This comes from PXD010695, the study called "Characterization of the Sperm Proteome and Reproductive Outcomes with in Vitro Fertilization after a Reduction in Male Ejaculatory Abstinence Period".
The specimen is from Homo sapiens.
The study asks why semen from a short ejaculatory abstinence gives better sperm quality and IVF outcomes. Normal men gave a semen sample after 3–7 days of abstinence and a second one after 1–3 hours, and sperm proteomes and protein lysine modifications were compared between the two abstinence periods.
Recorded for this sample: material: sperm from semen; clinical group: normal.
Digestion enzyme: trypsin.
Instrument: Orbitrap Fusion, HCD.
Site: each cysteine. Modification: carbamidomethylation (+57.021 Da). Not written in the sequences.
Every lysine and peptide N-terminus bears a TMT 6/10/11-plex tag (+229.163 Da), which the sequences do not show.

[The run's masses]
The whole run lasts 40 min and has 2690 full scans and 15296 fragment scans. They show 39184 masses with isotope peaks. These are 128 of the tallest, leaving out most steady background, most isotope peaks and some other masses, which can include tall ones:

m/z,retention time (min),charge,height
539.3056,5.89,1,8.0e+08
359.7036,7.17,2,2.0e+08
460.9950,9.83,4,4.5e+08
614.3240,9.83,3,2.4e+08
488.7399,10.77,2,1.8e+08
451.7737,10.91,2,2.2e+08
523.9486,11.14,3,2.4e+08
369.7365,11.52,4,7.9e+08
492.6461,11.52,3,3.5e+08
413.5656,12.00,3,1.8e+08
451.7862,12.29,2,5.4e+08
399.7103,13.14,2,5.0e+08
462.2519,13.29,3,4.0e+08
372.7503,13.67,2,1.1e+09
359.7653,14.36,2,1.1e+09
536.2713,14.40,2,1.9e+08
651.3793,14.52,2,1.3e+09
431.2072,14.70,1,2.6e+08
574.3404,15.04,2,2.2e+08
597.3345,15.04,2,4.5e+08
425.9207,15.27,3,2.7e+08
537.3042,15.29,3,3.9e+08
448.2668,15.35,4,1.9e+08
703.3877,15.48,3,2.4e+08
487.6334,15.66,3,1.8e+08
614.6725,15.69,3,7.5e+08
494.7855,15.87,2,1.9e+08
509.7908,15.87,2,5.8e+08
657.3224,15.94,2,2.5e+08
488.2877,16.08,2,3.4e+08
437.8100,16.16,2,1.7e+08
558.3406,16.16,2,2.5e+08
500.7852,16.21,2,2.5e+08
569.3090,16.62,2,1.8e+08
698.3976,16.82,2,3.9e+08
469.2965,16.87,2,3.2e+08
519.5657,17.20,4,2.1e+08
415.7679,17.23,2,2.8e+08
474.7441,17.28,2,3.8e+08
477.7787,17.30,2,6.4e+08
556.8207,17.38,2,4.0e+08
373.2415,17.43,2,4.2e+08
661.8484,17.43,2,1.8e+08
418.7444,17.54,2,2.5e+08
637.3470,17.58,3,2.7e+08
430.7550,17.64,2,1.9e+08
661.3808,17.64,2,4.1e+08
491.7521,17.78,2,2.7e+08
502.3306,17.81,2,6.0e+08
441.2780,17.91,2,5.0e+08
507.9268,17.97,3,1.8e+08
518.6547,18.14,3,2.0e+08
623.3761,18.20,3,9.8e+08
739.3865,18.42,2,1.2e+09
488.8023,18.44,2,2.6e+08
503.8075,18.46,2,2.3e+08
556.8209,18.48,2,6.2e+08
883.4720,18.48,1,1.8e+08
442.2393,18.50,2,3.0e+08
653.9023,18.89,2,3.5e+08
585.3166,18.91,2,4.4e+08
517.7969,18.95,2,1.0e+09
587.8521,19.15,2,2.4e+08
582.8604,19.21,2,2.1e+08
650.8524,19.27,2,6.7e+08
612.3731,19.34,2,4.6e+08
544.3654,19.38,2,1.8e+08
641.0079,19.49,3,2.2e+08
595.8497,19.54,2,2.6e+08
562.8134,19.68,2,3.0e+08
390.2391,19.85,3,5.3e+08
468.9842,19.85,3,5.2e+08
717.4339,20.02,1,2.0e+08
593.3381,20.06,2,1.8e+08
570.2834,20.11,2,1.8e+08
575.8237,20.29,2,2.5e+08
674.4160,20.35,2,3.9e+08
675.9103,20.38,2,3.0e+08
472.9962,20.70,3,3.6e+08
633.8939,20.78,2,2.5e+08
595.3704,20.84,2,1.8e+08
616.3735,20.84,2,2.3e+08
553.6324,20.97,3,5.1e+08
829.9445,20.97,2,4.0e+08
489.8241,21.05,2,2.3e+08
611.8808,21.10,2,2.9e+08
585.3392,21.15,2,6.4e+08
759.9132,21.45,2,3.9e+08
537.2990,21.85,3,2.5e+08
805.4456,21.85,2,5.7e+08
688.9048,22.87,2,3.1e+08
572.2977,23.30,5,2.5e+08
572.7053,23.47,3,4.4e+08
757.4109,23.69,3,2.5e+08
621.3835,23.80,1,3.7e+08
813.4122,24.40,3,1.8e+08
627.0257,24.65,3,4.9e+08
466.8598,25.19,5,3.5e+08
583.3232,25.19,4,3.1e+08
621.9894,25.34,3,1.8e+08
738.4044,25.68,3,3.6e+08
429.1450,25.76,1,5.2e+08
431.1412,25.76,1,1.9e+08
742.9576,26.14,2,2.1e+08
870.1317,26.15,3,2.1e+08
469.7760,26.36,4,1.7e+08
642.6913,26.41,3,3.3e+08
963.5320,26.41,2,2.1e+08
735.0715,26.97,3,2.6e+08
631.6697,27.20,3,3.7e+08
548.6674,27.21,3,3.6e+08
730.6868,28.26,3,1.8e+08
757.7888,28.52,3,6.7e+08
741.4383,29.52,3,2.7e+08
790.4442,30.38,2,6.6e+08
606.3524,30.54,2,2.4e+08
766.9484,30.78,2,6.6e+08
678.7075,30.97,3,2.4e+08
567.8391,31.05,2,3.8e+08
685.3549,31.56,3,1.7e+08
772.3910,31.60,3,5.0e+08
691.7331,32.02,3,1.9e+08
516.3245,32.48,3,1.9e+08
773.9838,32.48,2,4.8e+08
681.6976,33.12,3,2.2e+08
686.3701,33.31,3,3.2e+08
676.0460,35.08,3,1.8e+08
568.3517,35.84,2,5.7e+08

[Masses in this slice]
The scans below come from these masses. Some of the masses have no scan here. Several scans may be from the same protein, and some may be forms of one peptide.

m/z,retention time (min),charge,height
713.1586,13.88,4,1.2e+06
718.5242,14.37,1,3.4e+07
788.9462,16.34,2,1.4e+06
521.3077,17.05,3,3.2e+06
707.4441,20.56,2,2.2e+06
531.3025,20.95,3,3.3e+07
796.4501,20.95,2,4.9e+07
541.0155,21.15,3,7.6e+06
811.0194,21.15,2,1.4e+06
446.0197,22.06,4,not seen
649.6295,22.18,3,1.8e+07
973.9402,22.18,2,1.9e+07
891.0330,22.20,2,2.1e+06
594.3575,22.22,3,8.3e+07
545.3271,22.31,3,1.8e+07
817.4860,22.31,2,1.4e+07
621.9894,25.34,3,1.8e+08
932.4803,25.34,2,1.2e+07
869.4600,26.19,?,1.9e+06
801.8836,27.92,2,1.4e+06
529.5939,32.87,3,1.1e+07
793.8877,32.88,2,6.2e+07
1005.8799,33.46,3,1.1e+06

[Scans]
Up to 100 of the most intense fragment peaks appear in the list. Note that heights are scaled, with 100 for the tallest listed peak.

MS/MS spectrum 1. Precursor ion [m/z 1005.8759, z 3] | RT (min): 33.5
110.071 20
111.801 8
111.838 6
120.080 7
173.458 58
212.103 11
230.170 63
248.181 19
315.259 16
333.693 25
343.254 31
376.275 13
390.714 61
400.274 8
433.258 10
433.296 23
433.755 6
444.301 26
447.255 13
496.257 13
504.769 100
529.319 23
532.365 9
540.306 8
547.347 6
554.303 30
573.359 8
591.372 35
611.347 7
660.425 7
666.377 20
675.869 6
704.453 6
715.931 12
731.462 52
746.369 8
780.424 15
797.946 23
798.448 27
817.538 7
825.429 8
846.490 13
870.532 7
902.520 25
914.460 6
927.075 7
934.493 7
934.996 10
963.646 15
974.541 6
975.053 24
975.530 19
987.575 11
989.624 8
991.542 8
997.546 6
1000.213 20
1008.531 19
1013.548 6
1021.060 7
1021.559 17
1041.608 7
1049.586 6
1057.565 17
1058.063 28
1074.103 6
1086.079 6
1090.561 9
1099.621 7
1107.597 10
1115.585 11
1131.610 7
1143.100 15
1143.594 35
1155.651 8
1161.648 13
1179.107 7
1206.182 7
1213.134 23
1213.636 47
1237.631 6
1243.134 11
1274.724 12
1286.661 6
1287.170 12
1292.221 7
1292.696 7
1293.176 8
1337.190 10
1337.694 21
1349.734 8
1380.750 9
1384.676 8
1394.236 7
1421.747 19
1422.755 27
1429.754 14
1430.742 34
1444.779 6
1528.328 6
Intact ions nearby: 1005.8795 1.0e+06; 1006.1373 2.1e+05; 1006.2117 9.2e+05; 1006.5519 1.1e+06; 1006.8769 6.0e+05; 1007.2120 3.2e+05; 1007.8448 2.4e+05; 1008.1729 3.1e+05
Identified fragments: 376.275 y_1; 433.296 y_2; 532.365 y_3; 660.425 y_4; 731.462 y_5; 846.490 y_6; 975.530 y_7; 1090.561 y_8; 1237.631 y_9; 797.946 y_10++; 934.493 y_13++; 1057.565 y_15++; 1213.134 y_18++; 1286.661 y_19++; 1337.190 y_20++; 343.254 b_1; 444.301 b_2; 591.372 b_3; 902.520 b_6; 1049.586 b_7; 1421.747 b_11; 1021.060 b_14++; 1143.100 b_16++; 573.359 b_3-H2O; 315.259 a_1; 1000.213 precursor-NH3+++; 120.080 F immonium; 230.170 whole tag; 798.448 y_10++ M+1; 934.996 y_13++ M+1; 1058.063 y_15++ M+1; 1143.594 b_16++ M+1; 1213.636 y_18++ M+1; 1287.170 y_19++ M+1; 1337.694 y_20++ M+1; 1422.755 b_11 M+1
Best match: ITFPVDFVTGDKFDEN(deam)AQVGK (prob. 99%)
Source protein: Phosphoglycerate kinase 2 (PGK2, P07205)

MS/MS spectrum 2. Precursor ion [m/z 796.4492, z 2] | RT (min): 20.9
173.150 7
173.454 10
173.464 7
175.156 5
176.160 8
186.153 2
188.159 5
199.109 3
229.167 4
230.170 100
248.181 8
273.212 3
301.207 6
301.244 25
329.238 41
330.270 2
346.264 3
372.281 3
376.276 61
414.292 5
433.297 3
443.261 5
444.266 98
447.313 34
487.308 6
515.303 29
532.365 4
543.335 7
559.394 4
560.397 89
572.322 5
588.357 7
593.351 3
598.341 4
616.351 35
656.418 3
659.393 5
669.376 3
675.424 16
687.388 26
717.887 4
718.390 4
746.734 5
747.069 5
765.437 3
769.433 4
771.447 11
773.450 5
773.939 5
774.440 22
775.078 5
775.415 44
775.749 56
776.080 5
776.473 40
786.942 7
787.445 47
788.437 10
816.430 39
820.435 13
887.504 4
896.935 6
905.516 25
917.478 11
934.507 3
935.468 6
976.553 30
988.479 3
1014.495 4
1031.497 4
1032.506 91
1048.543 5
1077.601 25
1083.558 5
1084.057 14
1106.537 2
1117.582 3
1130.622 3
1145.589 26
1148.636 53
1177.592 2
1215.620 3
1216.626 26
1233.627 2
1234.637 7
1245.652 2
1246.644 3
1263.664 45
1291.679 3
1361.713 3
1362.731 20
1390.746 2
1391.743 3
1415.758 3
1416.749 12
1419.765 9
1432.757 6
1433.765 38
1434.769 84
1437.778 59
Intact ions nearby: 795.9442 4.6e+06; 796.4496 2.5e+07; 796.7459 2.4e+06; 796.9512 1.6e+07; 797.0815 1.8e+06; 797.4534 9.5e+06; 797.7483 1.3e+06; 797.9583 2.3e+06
Identified fragments: 376.276 y_1; 447.313 y_2; 560.397 y_3; 675.424 y_4; 776.473 y_5; 905.516 y_6; 976.553 y_7; 1077.601 y_8; 1148.636 y_9; 1263.664 y_10; 329.238 b_1; 444.266 b_2; 515.303 b_3; 616.351 b_4; 687.388 b_5; 816.430 b_6; 917.478 b_7; 1032.506 b_8; 1145.589 b_9; 1216.626 b_10; 887.504 y_6-H2O; 1130.622 y_9-H2O; 1245.652 y_10-H2O; 1246.644 y_10-NH3; 598.341 b_4-H2O; 669.376 b_5-H2O; 1014.495 b_8-H2O; 301.244 a_1; 487.308 a_3; 588.357 a_4; 659.393 a_5; 788.437 a_6; 787.445 precursor-H2O++; 230.170 whole tag
Best match: VDATAETDLAK (prob. 99%)
Source protein: Protein disulfide-isomerase A4 (PDIA4, P13667)
Probable second peptide in the scan: ALELDSNNEK (2+), giving 414.292 b_2; 543.335 b_3; 656.418 b_4; 771.447 b_5; 820.435 y_5; 935.468 y_6; 1048.543 y_7; 1177.592 y_8

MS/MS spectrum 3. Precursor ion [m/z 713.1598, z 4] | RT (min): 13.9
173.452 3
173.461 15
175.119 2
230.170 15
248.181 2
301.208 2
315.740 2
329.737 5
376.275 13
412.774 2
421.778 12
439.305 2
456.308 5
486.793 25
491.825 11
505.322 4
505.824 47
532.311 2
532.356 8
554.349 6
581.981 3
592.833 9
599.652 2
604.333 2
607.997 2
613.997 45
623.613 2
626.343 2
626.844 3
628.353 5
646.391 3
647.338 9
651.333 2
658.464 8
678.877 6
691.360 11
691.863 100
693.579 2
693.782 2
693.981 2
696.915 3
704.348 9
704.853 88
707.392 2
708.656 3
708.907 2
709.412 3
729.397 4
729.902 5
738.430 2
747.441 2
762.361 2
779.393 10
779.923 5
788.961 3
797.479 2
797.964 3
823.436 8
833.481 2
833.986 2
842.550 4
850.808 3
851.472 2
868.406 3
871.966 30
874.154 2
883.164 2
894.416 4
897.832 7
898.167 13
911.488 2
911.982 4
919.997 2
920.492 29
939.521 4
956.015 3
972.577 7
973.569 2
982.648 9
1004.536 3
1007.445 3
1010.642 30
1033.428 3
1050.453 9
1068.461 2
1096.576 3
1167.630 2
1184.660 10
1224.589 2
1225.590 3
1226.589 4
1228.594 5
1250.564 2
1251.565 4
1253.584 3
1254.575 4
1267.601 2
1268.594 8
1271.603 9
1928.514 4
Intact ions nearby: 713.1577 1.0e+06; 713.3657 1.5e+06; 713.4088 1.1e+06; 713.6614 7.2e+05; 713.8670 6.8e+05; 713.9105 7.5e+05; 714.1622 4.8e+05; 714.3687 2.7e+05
Identified fragments: 175.119 y_1; 972.577 y_7; 486.793 y_7++; 1184.660 y_9; 592.833 y_9++; 628.353 y_10++; 678.877 y_11++; 729.397 y_12++; 779.923 y_13++; 823.436 y_14++; 871.966 y_15++; 920.492 y_16++; 613.997 y_16+++; 956.015 y_17++; 1004.536 y_18++; 1096.576 y_20++; 301.208 b_1; 658.464 b_2; 329.737 b_2++; 842.550 b_4; 421.778 b_4++; 1010.642 b_6; 505.824 b_6++; 554.349 b_7++; 646.391 b_9++; 696.915 b_10++; 747.441 b_11++; 797.964 b_12++; 833.481 b_13++; 939.521 b_15++; 797.479 y_5-NH3; 1167.630 y_9-NH3; 911.488 y_16-H2O++; 911.982 y_16-NH3++; 412.774 b_4-H2O++; 738.430 b_11-H2O++; 788.961 b_12-H2O++; 982.648 a_6; 708.656 precursor-H2O++++; 708.907 precursor-NH3++++; 230.170 whole tag; 729.902 y_12++ M+1; 833.986 b_13++ M+1
Best match: AKPSPAPPSTTTAPDASGPQKR (prob. 99%)
Source protein: Peroxisomal biogenesis factor 19 (PEX19, P40855)

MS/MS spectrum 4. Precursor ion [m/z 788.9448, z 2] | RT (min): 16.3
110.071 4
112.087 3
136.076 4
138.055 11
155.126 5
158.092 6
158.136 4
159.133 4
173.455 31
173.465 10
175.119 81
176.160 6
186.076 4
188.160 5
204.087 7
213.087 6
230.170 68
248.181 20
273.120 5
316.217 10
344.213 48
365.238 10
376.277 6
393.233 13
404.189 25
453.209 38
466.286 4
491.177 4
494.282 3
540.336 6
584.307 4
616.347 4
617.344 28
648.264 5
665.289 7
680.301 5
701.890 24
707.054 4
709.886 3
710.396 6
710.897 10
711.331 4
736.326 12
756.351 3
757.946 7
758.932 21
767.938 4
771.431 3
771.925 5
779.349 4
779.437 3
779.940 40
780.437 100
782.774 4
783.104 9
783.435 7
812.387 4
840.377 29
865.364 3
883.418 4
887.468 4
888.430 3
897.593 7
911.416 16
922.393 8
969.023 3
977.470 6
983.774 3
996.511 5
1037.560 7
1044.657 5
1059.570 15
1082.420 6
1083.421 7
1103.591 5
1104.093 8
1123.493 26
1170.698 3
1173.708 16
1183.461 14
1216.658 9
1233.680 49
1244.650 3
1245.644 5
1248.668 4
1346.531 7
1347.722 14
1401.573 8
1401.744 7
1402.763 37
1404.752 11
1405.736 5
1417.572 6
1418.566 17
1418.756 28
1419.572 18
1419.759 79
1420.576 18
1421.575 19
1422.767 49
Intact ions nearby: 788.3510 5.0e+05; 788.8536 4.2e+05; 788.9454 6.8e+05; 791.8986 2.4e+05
Identified fragments: 175.119 y_1; 404.189 y_4; 680.301 y_6; 1037.560 y_7; 1233.680 y_9; 617.344 y_9++; 344.213 b_1; 540.336 b_3; 897.593 b_4; 1044.657 b_5; 1173.708 b_6; 1402.763 b_9; 701.890 b_9++; 158.092 y_1-NH3; 273.120 y_2-NH3; 1216.658 y_9-NH3; 316.217 a_1; 779.940 precursor-H2O++; 780.437 precursor-NH3++; 112.087 R-NH3 immonium; 230.170 whole tag
Best match: NPVKFEGGDR (prob. 99%)
Source protein: Protein disulfide-isomerase A4 (PDIA4, P13667)

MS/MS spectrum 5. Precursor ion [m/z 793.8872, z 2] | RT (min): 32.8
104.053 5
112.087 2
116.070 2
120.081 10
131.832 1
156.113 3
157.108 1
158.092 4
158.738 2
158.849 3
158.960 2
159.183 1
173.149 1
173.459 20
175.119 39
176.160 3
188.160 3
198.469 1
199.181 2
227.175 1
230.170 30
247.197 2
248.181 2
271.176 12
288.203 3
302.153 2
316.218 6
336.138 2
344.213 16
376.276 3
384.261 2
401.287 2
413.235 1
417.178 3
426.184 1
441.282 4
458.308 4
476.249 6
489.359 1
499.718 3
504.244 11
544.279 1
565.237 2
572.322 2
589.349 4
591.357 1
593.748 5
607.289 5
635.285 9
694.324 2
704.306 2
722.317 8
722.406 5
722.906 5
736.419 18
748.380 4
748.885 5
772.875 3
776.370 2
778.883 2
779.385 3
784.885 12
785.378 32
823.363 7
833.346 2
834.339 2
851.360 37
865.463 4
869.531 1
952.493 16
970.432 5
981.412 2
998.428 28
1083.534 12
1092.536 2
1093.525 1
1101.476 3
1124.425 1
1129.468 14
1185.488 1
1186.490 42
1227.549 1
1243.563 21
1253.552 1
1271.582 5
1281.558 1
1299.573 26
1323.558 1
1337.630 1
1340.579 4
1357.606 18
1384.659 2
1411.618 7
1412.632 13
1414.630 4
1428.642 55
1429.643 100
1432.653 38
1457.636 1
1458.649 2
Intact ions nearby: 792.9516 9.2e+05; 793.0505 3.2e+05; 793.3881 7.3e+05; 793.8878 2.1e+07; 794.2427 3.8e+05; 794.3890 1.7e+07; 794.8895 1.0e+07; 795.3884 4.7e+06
Identified fragments: 175.119 y_1; 288.203 y_2; 401.287 y_3; 458.308 y_4; 589.349 y_5; 736.419 y_6; 865.463 y_7; 952.493 y_8; 1083.534 y_9; 1243.563 y_10; 344.213 b_1; 504.244 b_2; 635.285 b_3; 722.317 b_4; 851.360 b_5; 998.428 b_6; 1129.468 b_7; 1186.490 b_8; 1299.573 b_9; 157.108 y_1-H2O; 158.092 y_1-NH3; 271.176 y_2-NH3; 384.261 y_3-NH3; 441.282 y_4-NH3; 572.322 y_5-NH3; 704.306 b_4-H2O; 833.346 b_5-H2O; 834.339 b_5-NH3; 1281.558 b_9-H2O; 316.218 a_1; 476.249 a_2; 607.289 a_3; 694.324 a_4; 823.363 a_5; 970.432 a_6; 1101.476 a_7; 1271.582 a_9; 784.885 precursor-H2O++; 785.378 precursor-NH3++; 199.181 internal-LI-CO; 227.175 internal-LI; 302.153 internal-MGL; 336.138 internal-FMG; 104.053 M immonium; 112.087 R-NH3 immonium; 120.081 F immonium; 230.170 whole tag
Best match: NCMSEFMGLIR (prob. 99%)
Source protein: Homogentisate 1,2-dioxygenase (HGD, Q93099)

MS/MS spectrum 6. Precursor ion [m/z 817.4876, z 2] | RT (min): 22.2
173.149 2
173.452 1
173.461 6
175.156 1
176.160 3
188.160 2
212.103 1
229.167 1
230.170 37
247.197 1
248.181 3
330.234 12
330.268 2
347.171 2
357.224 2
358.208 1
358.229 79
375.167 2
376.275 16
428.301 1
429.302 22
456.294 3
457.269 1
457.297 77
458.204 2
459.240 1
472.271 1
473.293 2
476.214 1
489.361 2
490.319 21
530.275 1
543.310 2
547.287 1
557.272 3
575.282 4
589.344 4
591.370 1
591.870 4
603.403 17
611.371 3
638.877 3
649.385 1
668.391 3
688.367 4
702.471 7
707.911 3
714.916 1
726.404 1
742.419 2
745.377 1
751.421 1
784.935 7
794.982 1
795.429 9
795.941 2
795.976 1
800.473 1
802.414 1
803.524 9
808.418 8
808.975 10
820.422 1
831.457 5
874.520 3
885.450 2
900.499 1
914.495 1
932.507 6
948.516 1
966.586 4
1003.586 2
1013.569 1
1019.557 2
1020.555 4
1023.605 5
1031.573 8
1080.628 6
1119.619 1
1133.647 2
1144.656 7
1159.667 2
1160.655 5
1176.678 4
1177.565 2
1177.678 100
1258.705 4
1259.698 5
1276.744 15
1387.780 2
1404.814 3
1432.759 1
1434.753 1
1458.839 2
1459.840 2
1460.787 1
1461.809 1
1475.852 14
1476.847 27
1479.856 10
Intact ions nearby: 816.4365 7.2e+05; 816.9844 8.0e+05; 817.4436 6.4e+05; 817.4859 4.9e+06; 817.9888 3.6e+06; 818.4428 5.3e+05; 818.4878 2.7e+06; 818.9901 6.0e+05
Identified fragments: 376.275 y_1; 490.319 y_2; 603.403 y_3; 702.471 y_4; 803.524 y_5; 966.586 y_6; 1023.605 y_7; 1080.628 y_8; 1177.678 y_9; 589.344 y_9++; 1276.744 y_10; 638.877 y_10++; 358.229 b_1; 457.297 b_2; 611.371 b_4; 668.391 b_5; 831.457 b_6; 932.507 b_7; 1031.573 b_8; 1144.656 b_9; 1258.705 b_10; 473.293 y_2-NH3; 1159.667 y_9-H2O; 1160.655 y_9-NH3; 914.495 b_7-H2O; 1013.569 b_8-H2O; 330.234 a_1; 429.302 a_2; 808.975 precursor-NH3++; 212.103 internal-PGG; 375.167 internal-PGGY; 476.214 internal-PGGYT; 575.282 internal-PGGYTV; 230.170 whole tag; 1259.698 b_10 M+1
Best match: QVPGGYTVINK (prob. 99%)
Source protein: Homogentisate 1,2-dioxygenase (HGD, Q93099)

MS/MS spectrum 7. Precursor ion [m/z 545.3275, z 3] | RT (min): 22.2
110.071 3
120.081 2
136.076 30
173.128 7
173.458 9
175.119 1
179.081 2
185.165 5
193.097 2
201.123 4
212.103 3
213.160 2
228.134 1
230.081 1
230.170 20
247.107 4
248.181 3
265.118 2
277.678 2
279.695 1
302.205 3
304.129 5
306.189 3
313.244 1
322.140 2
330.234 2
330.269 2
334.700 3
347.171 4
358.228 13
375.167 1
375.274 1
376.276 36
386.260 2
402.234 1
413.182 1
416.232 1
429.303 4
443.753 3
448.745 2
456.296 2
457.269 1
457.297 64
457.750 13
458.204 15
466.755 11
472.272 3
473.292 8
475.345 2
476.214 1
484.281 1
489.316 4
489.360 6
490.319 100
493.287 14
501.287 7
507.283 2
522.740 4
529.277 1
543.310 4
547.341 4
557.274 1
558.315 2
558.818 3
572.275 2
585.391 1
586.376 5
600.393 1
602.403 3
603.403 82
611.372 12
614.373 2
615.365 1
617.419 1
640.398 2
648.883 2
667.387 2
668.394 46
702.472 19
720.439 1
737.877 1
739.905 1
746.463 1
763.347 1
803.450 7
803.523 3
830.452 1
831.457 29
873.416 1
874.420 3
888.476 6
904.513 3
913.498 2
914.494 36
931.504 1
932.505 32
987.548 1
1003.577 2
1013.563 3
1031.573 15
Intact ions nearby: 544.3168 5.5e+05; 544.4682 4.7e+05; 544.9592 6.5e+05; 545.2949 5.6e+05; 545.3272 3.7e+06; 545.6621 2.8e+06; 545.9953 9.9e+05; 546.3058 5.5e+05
The same neutral mass as scan 6, in a different charge state and at about the same time. Shared peaks include scan 6's b_6, b_7, b_8, y_1, y_2, y_3, y_4 and y_5.
Identified fragments: 376.276 y_1; 490.319 y_2; 603.403 y_3; 302.205 y_3++; 702.472 y_4; 803.523 y_5; 358.228 b_1; 457.297 b_2; 611.372 b_4; 668.394 b_5; 831.457 b_6; 932.505 b_7; 1031.573 b_8; 473.292 y_2-NH3; 585.391 y_3-H2O; 586.376 y_3-NH3; 914.494 b_7-H2O; 1013.563 b_8-H2O; 330.234 a_1; 429.303 a_2; 640.398 a_5; 904.513 a_7; 1003.577 a_8; 173.128 internal-TV-CO; 185.165 internal-VI-CO; 201.123 internal-TV; 212.103 internal-PGG; 213.160 internal-VI; 228.134 internal-IN; 247.107 internal-YT-H2O; 265.118 internal-YT; 304.129 internal-GYT-H2O; 322.140 internal-GYT; 375.167 internal-PGGY; 476.214 internal-PGGYT; 136.076 Y immonium; 230.170 whole tag
Best match: QVPGGYTVINK (prob. 99%)
Source protein: Homogentisate 1,2-dioxygenase (HGD, Q93099)

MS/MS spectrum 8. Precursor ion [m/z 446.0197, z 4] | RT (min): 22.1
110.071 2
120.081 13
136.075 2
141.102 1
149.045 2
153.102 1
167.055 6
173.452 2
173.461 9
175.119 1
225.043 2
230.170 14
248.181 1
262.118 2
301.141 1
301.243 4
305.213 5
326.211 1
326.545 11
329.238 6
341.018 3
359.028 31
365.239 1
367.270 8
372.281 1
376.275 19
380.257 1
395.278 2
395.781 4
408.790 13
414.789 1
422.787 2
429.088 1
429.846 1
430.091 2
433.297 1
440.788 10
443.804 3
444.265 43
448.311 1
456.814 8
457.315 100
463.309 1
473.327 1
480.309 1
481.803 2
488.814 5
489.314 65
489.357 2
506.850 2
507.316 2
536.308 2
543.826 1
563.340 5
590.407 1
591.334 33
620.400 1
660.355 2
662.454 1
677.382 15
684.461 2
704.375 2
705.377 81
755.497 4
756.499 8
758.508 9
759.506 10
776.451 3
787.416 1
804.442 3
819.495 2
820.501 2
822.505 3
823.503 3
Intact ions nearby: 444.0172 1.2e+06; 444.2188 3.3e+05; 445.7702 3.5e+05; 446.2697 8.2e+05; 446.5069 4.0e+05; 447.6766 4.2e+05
Identified fragments: 376.275 y_1; 367.270 y_2++; 440.788 y_3++; 489.314 y_4++; 326.545 y_4+++; 329.238 b_1; 444.265 b_2; 591.334 b_3; 705.377 b_4; 804.442 b_5; 408.790 y_3-CH4SO++; 457.315 y_4-CH4SO++; 787.416 b_5-NH3; 301.243 a_1; 563.340 a_3; 677.382 a_4; 776.451 a_5; 262.118 internal-FN; 120.081 F immonium; 230.170 whole tag
Best match: VDFNVPM(ox)KK (prob. 99%)
Source protein: Phosphoglycerate kinase 2 (PGK2, P07205)

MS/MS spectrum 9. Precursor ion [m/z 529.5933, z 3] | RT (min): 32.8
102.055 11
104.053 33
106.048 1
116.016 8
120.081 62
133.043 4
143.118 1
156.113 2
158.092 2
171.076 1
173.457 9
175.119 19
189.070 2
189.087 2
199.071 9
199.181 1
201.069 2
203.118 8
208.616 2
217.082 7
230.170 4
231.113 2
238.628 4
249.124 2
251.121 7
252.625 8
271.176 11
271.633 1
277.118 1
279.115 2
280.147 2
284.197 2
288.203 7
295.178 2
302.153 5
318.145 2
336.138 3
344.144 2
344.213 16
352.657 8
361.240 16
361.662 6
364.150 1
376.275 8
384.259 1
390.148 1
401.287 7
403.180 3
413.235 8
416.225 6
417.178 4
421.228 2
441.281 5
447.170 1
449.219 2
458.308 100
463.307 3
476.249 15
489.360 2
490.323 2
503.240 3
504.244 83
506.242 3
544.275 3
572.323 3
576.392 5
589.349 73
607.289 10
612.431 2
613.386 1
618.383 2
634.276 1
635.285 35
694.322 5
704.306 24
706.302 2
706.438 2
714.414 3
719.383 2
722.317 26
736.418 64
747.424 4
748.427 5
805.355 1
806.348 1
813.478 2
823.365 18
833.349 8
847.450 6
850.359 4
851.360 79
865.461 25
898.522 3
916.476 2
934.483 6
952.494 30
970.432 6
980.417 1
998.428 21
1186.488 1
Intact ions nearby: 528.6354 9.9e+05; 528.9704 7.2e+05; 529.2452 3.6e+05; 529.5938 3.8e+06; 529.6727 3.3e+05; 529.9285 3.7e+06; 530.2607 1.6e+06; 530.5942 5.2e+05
The same neutral mass as scan 5, at another charge and at about the same time. Recurring here: that scan's y_1, y_2, y_3, y_4, y_5, y_6, y_7 and y_8.
Identified fragments: 175.119 y_1; 288.203 y_2; 401.287 y_3; 458.308 y_4; 589.349 y_5; 295.178 y_5++; 736.418 y_6; 865.461 y_7; 952.494 y_8; 344.213 b_1; 504.244 b_2; 635.285 b_3; 722.317 b_4; 851.360 b_5; 998.428 b_6; 1186.488 b_8; 158.092 y_1-NH3; 271.176 y_2-NH3; 384.259 y_3-NH3; 441.281 y_4-NH3; 572.323 y_5-NH3; 847.450 y_7-H2O; 934.483 y_8-H2O; 704.306 b_4-H2O; 833.349 b_5-H2O; 980.417 b_6-H2O; 476.249 a_2; 607.289 a_3; 694.322 a_4; 823.365 a_5; 970.432 a_6; 189.070 internal-MG; 189.087 internal-SE-CO; 199.071 internal-SE-H2O; 217.082 internal-SE; 249.124 internal-EF-CO; 251.121 internal-FM-CO; 277.118 internal-EF; 279.115 internal-FM; 284.197 internal-GLI; 302.153 internal-MGL; 336.138 internal-FMG; 364.150 internal-SEF; 449.219 internal-FMGL; 102.055 E immonium; 104.053 M immonium; 120.081 F immonium; 133.043 C(cam) immonium; 230.170 whole tag
Best match: NCMSEFMGLIR (prob. 99%)
Source protein: Homogentisate 1,2-dioxygenase (HGD, Q93099)

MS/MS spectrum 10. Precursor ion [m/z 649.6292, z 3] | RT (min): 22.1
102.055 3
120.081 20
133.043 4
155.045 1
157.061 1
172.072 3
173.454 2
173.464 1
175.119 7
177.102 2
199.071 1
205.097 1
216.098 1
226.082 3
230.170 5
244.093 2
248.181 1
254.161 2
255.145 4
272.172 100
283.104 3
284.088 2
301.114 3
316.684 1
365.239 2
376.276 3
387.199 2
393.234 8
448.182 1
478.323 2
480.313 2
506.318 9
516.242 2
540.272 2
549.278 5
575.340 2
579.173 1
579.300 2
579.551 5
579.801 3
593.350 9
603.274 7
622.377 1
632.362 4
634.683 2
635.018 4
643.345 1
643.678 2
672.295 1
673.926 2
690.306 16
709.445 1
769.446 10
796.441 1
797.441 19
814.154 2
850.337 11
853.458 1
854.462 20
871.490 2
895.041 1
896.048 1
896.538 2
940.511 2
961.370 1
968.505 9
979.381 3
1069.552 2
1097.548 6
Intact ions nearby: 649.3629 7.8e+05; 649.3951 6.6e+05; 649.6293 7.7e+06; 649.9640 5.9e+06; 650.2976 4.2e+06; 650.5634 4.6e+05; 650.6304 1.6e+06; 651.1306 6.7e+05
Identified fragments: 175.119 y_1; 272.172 y_2; 387.199 y_3; 516.242 y_4; 603.274 y_5; 690.306 y_6; 850.337 y_7; 979.381 y_8; 393.234 b_1; 506.318 b_2; 593.350 b_3; 797.441 b_5; 854.462 b_6; 968.505 b_7; 1097.548 b_8; 254.161 y_2-H2O; 255.145 y_2-NH3; 672.295 y_6-H2O; 961.370 y_8-H2O; 575.340 b_3-H2O; 632.362 b_4-H2O; 365.239 a_1; 478.323 a_2; 769.446 a_5; 940.511 a_7; 1069.552 a_8; 172.072 internal-GN; 177.102 internal-GF-CO; 205.097 internal-GF; 216.098 internal-NE-CO; 226.082 internal-NE-H2O; 244.093 internal-NE; 283.104 internal-GNE-H2O; 301.114 internal-GNE; 448.182 internal-FGNE; 102.055 E immonium; 120.081 F immonium; 133.043 C(cam) immonium; 230.170 whole tag
Best match: YISGFGNECSSEDPR (prob. 99%)
Source protein: Homogentisate 1,2-dioxygenase (HGD, Q93099)

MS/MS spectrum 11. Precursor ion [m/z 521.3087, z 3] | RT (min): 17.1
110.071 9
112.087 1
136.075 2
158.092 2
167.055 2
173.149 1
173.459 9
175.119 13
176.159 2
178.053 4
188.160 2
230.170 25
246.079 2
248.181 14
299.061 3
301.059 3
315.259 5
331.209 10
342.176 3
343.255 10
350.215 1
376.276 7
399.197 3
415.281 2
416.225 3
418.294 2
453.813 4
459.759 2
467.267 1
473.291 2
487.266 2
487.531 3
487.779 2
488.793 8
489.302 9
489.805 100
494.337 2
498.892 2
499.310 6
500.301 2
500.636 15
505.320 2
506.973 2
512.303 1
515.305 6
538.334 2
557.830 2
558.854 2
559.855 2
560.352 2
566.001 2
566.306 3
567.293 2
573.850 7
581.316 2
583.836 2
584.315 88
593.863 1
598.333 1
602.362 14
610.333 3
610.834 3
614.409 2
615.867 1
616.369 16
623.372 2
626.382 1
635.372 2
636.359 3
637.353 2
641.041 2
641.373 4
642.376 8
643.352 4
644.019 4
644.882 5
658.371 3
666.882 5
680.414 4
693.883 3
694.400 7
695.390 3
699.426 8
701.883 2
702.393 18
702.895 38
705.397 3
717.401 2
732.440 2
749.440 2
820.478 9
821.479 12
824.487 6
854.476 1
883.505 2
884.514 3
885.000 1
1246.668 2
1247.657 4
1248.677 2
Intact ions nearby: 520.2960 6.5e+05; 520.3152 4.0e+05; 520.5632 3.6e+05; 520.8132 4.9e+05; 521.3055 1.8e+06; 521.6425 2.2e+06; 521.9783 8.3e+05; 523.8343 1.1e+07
Identified fragments: 175.119 y_1; 416.225 y_4; 487.266 y_5; 584.315 y_6; 610.333 y_9++; 343.255 b_1; 489.805 b_4++; 538.334 b_5++; 573.850 b_6++; 602.362 b_7++; 694.400 b_9++; 158.092 y_1-NH3; 342.176 y_3-NH3; 399.197 y_4-NH3; 566.306 y_6-H2O; 567.293 y_6-NH3; 642.376 b_8-NH3++; 315.259 a_1; 515.305 precursor-H2O+++; 473.291 internal-KD; 636.359 internal-YKD; 112.087 R-NH3 immonium; 136.075 Y immonium; 230.170 whole tag; 610.834 y_9++ M+1
Best match: LYKDPAGPSR (prob. 99%)
Source protein: E3 ubiquitin-protein ligase HECTD3 (HECTD3, Q5T447)

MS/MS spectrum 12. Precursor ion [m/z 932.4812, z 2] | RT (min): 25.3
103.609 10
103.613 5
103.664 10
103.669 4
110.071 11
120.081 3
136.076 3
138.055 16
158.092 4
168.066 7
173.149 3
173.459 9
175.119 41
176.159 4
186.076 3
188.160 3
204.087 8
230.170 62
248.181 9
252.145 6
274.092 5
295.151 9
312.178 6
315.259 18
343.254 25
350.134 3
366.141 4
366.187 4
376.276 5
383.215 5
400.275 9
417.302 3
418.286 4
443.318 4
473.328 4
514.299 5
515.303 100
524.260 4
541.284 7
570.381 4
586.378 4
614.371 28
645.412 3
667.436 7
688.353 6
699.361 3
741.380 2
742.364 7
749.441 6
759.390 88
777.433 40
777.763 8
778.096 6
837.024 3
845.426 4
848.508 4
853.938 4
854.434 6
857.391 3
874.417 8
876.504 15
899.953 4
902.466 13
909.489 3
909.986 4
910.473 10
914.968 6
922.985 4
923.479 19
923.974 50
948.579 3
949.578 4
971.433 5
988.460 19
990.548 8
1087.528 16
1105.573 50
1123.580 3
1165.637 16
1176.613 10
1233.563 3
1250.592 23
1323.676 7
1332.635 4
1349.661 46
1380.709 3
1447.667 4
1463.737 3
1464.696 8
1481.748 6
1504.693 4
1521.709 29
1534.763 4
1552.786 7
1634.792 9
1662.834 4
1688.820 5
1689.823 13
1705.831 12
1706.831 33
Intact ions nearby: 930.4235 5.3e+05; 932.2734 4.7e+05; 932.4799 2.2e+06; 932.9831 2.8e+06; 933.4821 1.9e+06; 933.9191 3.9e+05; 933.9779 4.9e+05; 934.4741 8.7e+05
Identified fragments: 175.119 y_1; 312.178 y_2; 383.215 y_3; 541.284 y_5; 688.353 y_6; 759.390 y_7; 874.417 y_8; 988.460 y_9; 1087.528 y_10; 1250.592 y_11; 1349.661 y_12; 1464.696 y_13; 1521.709 y_14; 343.254 b_1; 400.275 b_2; 515.303 b_3; 614.371 b_4; 777.433 b_5; 876.504 b_6; 990.548 b_7; 1105.573 b_8; 1176.613 b_9; 1323.676 b_10; 1380.709 b_11; 1481.748 b_12; 1552.786 b_13; 845.426 b_14++; 158.092 y_1-NH3; 295.151 y_2-NH3; 366.187 y_3-NH3; 524.260 y_5-NH3; 741.380 y_7-H2O; 742.364 y_7-NH3; 857.391 y_8-NH3; 971.433 y_9-NH3; 1233.563 y_11-NH3; 1332.635 y_12-NH3; 1447.667 y_13-NH3; 1504.693 y_14-NH3; 1463.737 b_12-H2O; 1534.763 b_13-H2O; 315.259 a_1; 586.378 a_4; 749.441 a_5; 848.508 a_6; 923.479 precursor-H2O++; 923.974 precursor-NH3++; 110.071 H immonium; 120.081 F immonium; 136.076 Y immonium; 230.170 whole tag
Best match: LGDVYVNDAFGTAHR (prob. 99%)
Source protein: Phosphoglycerate kinase 2 (PGK2, P07205) (or a close relative)

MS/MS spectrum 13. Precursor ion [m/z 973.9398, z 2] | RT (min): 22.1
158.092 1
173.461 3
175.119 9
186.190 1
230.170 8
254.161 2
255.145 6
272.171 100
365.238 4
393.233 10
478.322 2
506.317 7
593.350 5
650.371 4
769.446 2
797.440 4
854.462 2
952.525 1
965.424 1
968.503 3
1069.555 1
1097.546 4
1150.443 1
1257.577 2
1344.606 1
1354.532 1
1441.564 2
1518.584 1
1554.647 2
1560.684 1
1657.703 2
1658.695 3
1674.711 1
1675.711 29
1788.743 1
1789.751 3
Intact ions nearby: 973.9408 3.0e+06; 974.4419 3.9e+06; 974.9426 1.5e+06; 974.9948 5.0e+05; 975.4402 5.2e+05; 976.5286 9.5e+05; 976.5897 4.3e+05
The same neutral mass as scan 10, in a different charge state and at about the same time. Shared peaks include that scan's b_2, b_3, b_5, b_6, b_7, b_8, y_1 and y_2.
Identified fragments: 175.119 y_1; 272.171 y_2; 1150.443 y_10; 1354.532 y_12; 1441.564 y_13; 1554.647 y_14; 393.233 b_1; 506.317 b_2; 593.350 b_3; 650.371 b_4; 797.440 b_5; 854.462 b_6; 968.503 b_7; 1097.546 b_8; 1257.577 b_9; 1344.606 b_10; 1560.684 b_12; 1675.711 b_13; 158.092 y_1-NH3; 254.161 y_2-H2O; 255.145 y_2-NH3; 1657.703 b_13-H2O; 1658.695 b_13-NH3; 365.238 a_1; 478.322 a_2; 769.446 a_5; 1069.555 a_8; 965.424 precursor-NH3++; 230.170 whole tag
Best match: YISGFGNECSSEDPR (prob. 99%)
Source protein: Homogentisate 1,2-dioxygenase (HGD, Q93099)

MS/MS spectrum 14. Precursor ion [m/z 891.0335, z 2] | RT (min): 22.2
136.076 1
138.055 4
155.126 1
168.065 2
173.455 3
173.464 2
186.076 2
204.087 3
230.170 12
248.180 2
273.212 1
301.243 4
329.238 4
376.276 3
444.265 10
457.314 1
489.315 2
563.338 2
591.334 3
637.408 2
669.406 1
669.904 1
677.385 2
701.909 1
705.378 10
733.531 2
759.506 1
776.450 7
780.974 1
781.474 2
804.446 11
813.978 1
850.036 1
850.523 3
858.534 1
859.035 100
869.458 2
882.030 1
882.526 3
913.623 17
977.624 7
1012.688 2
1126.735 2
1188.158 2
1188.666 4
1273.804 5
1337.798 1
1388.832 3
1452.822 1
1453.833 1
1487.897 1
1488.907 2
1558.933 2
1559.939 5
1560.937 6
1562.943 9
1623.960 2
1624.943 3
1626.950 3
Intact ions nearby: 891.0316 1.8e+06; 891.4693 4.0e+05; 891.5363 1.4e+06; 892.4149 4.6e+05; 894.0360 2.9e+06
Same neutral mass as scan 8, in a different charge state and at about the same time. Recurring here: that scan's b_1, b_2, b_3, b_4, b_5, y_1 and y_4++.
Identified fragments: 376.276 y_1; 733.531 y_2; 977.624 y_4; 489.315 y_4++; 1337.798 y_7; 669.406 y_7++; 1452.822 y_8; 329.238 b_1; 444.265 b_2; 591.334 b_3; 705.378 b_4; 804.446 b_5; 913.623 y_4-CH4SO; 457.314 y_4-CH4SO++; 1012.688 y_5-CH4SO; 1126.735 y_6-CH4SO; 1273.804 y_7-CH4SO; 637.408 y_7-CH4SO++; 1388.832 y_8-CH4SO; 301.243 a_1; 563.338 a_3; 677.385 a_4; 776.450 a_5; 859.035 precursor-CH4SO++; 882.030 precursor-H2O++; 882.526 precursor-NH3++; 230.170 whole tag; 669.904 y_7++ M+1; 1453.833 y_8 M+1
Best match: VDFNVPM(ox)KK (prob. 99%)
Source protein: Phosphoglycerate kinase 2 (PGK2, P07205)

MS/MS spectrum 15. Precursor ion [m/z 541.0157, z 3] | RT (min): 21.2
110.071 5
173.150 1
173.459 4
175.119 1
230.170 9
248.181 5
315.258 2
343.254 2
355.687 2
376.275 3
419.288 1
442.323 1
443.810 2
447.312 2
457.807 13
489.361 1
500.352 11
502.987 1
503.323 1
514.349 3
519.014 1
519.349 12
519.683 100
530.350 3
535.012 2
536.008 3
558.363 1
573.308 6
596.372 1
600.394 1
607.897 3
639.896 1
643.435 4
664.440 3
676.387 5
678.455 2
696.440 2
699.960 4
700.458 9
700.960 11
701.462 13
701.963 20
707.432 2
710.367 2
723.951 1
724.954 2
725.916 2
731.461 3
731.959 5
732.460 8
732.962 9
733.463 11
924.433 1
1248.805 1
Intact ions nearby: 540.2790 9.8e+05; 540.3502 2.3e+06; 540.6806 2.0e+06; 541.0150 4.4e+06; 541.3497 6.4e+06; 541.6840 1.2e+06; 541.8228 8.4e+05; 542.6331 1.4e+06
Identified fragments: 376.275 y_1; 447.312 y_2; 707.432 y_4; 639.896 y_7++; 343.254 b_1; 442.323 b_2; 457.807 b_4++; 514.349 b_5++; 530.350 y_3-CH4SO; 643.435 y_4-CH4SO; 607.897 y_7-CH4SO++; 315.258 a_1; 519.683 precursor-CH4SO+++; 535.012 precursor-H2O+++; 230.170 whole tag
Best match: IVKDIM(ox)AK (prob. 90%)
Source protein: Phosphoglycerate kinase 2 (PGK2, P07205)

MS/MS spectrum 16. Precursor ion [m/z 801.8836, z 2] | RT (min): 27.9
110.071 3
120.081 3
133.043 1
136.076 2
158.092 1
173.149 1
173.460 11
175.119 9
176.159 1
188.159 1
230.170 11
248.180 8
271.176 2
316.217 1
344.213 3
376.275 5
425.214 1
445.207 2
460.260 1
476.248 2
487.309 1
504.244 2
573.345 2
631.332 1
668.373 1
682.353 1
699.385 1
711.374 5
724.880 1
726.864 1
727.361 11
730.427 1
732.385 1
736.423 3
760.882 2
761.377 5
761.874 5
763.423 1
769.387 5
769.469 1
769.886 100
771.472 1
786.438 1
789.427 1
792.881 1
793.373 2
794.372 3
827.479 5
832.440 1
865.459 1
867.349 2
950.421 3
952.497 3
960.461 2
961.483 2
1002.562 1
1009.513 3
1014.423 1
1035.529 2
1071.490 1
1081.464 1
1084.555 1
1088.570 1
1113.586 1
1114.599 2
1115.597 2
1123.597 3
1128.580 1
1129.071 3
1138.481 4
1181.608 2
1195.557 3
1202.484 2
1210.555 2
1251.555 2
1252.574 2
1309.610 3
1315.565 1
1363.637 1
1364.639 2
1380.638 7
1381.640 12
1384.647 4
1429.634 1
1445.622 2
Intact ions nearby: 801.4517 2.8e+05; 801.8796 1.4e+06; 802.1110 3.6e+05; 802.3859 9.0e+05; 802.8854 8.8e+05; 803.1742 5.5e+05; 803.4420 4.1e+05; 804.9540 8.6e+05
Compared with scan 5, this peptide measures about 15.99 Da heavier. The peaks in common include that scan's b_1, b_2, y_1, y_6, y_7 and y_8. Shifted by that mass: scan 5's b_5 to 867.349, b_6 to 1014.423, b_8 to 1202.484, b_9 to 1315.565.
Identified fragments: 175.119 y_1; 736.423 y_6; 865.459 y_7; 952.497 y_8; 344.213 b_1; 504.244 b_2; 867.349 b_5; 1014.423 b_6; 1202.484 b_8; 1315.565 b_9; 158.092 y_1-NH3; 271.176 y_2-NH3; 1035.529 y_9-CH4SO; 1195.557 y_10-CH4SO; 950.421 b_6-CH4SO; 1081.464 b_7-CH4SO; 1138.481 b_8-CH4SO; 316.217 a_1; 476.248 a_2; 769.886 precursor-CH4SO++; 792.881 precursor-H2O++; 793.373 precursor-NH3++; 120.081 F immonium; 133.043 C(cam) immonium; 230.170 whole tag
Best match: NCM(ox)SEFMGLIR (prob. 90%)
Source protein: Homogentisate 1,2-dioxygenase (HGD, Q93099)

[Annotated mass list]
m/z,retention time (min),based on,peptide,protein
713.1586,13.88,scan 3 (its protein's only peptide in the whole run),AKPSPAPPSTTTAPDASGPQKR,PEX19 (rests on one peptide)
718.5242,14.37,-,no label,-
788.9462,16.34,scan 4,NPVKFEGGDR,PDIA4
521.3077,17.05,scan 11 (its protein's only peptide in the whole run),LYKDPAGPSR,HECTD3 (rests on one peptide)
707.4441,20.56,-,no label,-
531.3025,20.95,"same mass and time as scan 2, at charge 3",VDATAETDLAK,PDIA4
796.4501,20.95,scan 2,VDATAETDLAK,PDIA4
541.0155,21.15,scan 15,IVKDIM(ox)AK,PGK2
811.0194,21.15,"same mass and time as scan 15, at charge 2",IVKDIM(ox)AK,PGK2
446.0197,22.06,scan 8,VDFNVPM(ox)KK,PGK2
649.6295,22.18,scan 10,YISGFGNECSSEDPR,HGD
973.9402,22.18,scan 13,YISGFGNECSSEDPR,HGD
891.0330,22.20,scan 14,VDFNVPM(ox)KK,PGK2
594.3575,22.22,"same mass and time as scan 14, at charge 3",VDFNVPM(ox)KK,PGK2
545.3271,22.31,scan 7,QVPGGYTVINK,HGD
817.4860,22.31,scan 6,QVPGGYTVINK,HGD
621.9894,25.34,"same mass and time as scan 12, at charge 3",LGDVYVNDAFGTAHR,PGK2 (or a close relative)
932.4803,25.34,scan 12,LGDVYVNDAFGTAHR,PGK2 (or a close relative)
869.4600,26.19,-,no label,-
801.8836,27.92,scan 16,NCM(ox)SEFMGLIR,HGD
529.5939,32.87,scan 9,NCMSEFMGLIR,HGD
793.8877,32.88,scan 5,NCMSEFMGLIR,HGD
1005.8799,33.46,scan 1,ITFPVDFVTGDKFDEN(deam)AQVGK,PGK2

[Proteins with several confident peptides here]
- Scans 1, 8, 12, 14 and 15: 4 peptides of Phosphoglycerate kinase 2 (PGK2, P07205). These scans cover residues 23-31, 157-171, 265-272 and 280-300 of its 417 residues. 1 of the peptides could also come from a close relative.
- Scans 2 and 4: 2 peptides of Protein disulfide-isomerase A4 (PDIA4, P13667). These scans cover residues 235-245 and 613-622 of its 645 residues.
- Scans 5, 6, 7, 9, 10, 13 and 16: 3 peptides of Homogentisate 1,2-dioxygenase (HGD, Q93099). These scans cover residues 6-20, 238-248 and 337-347 of its 445 residues.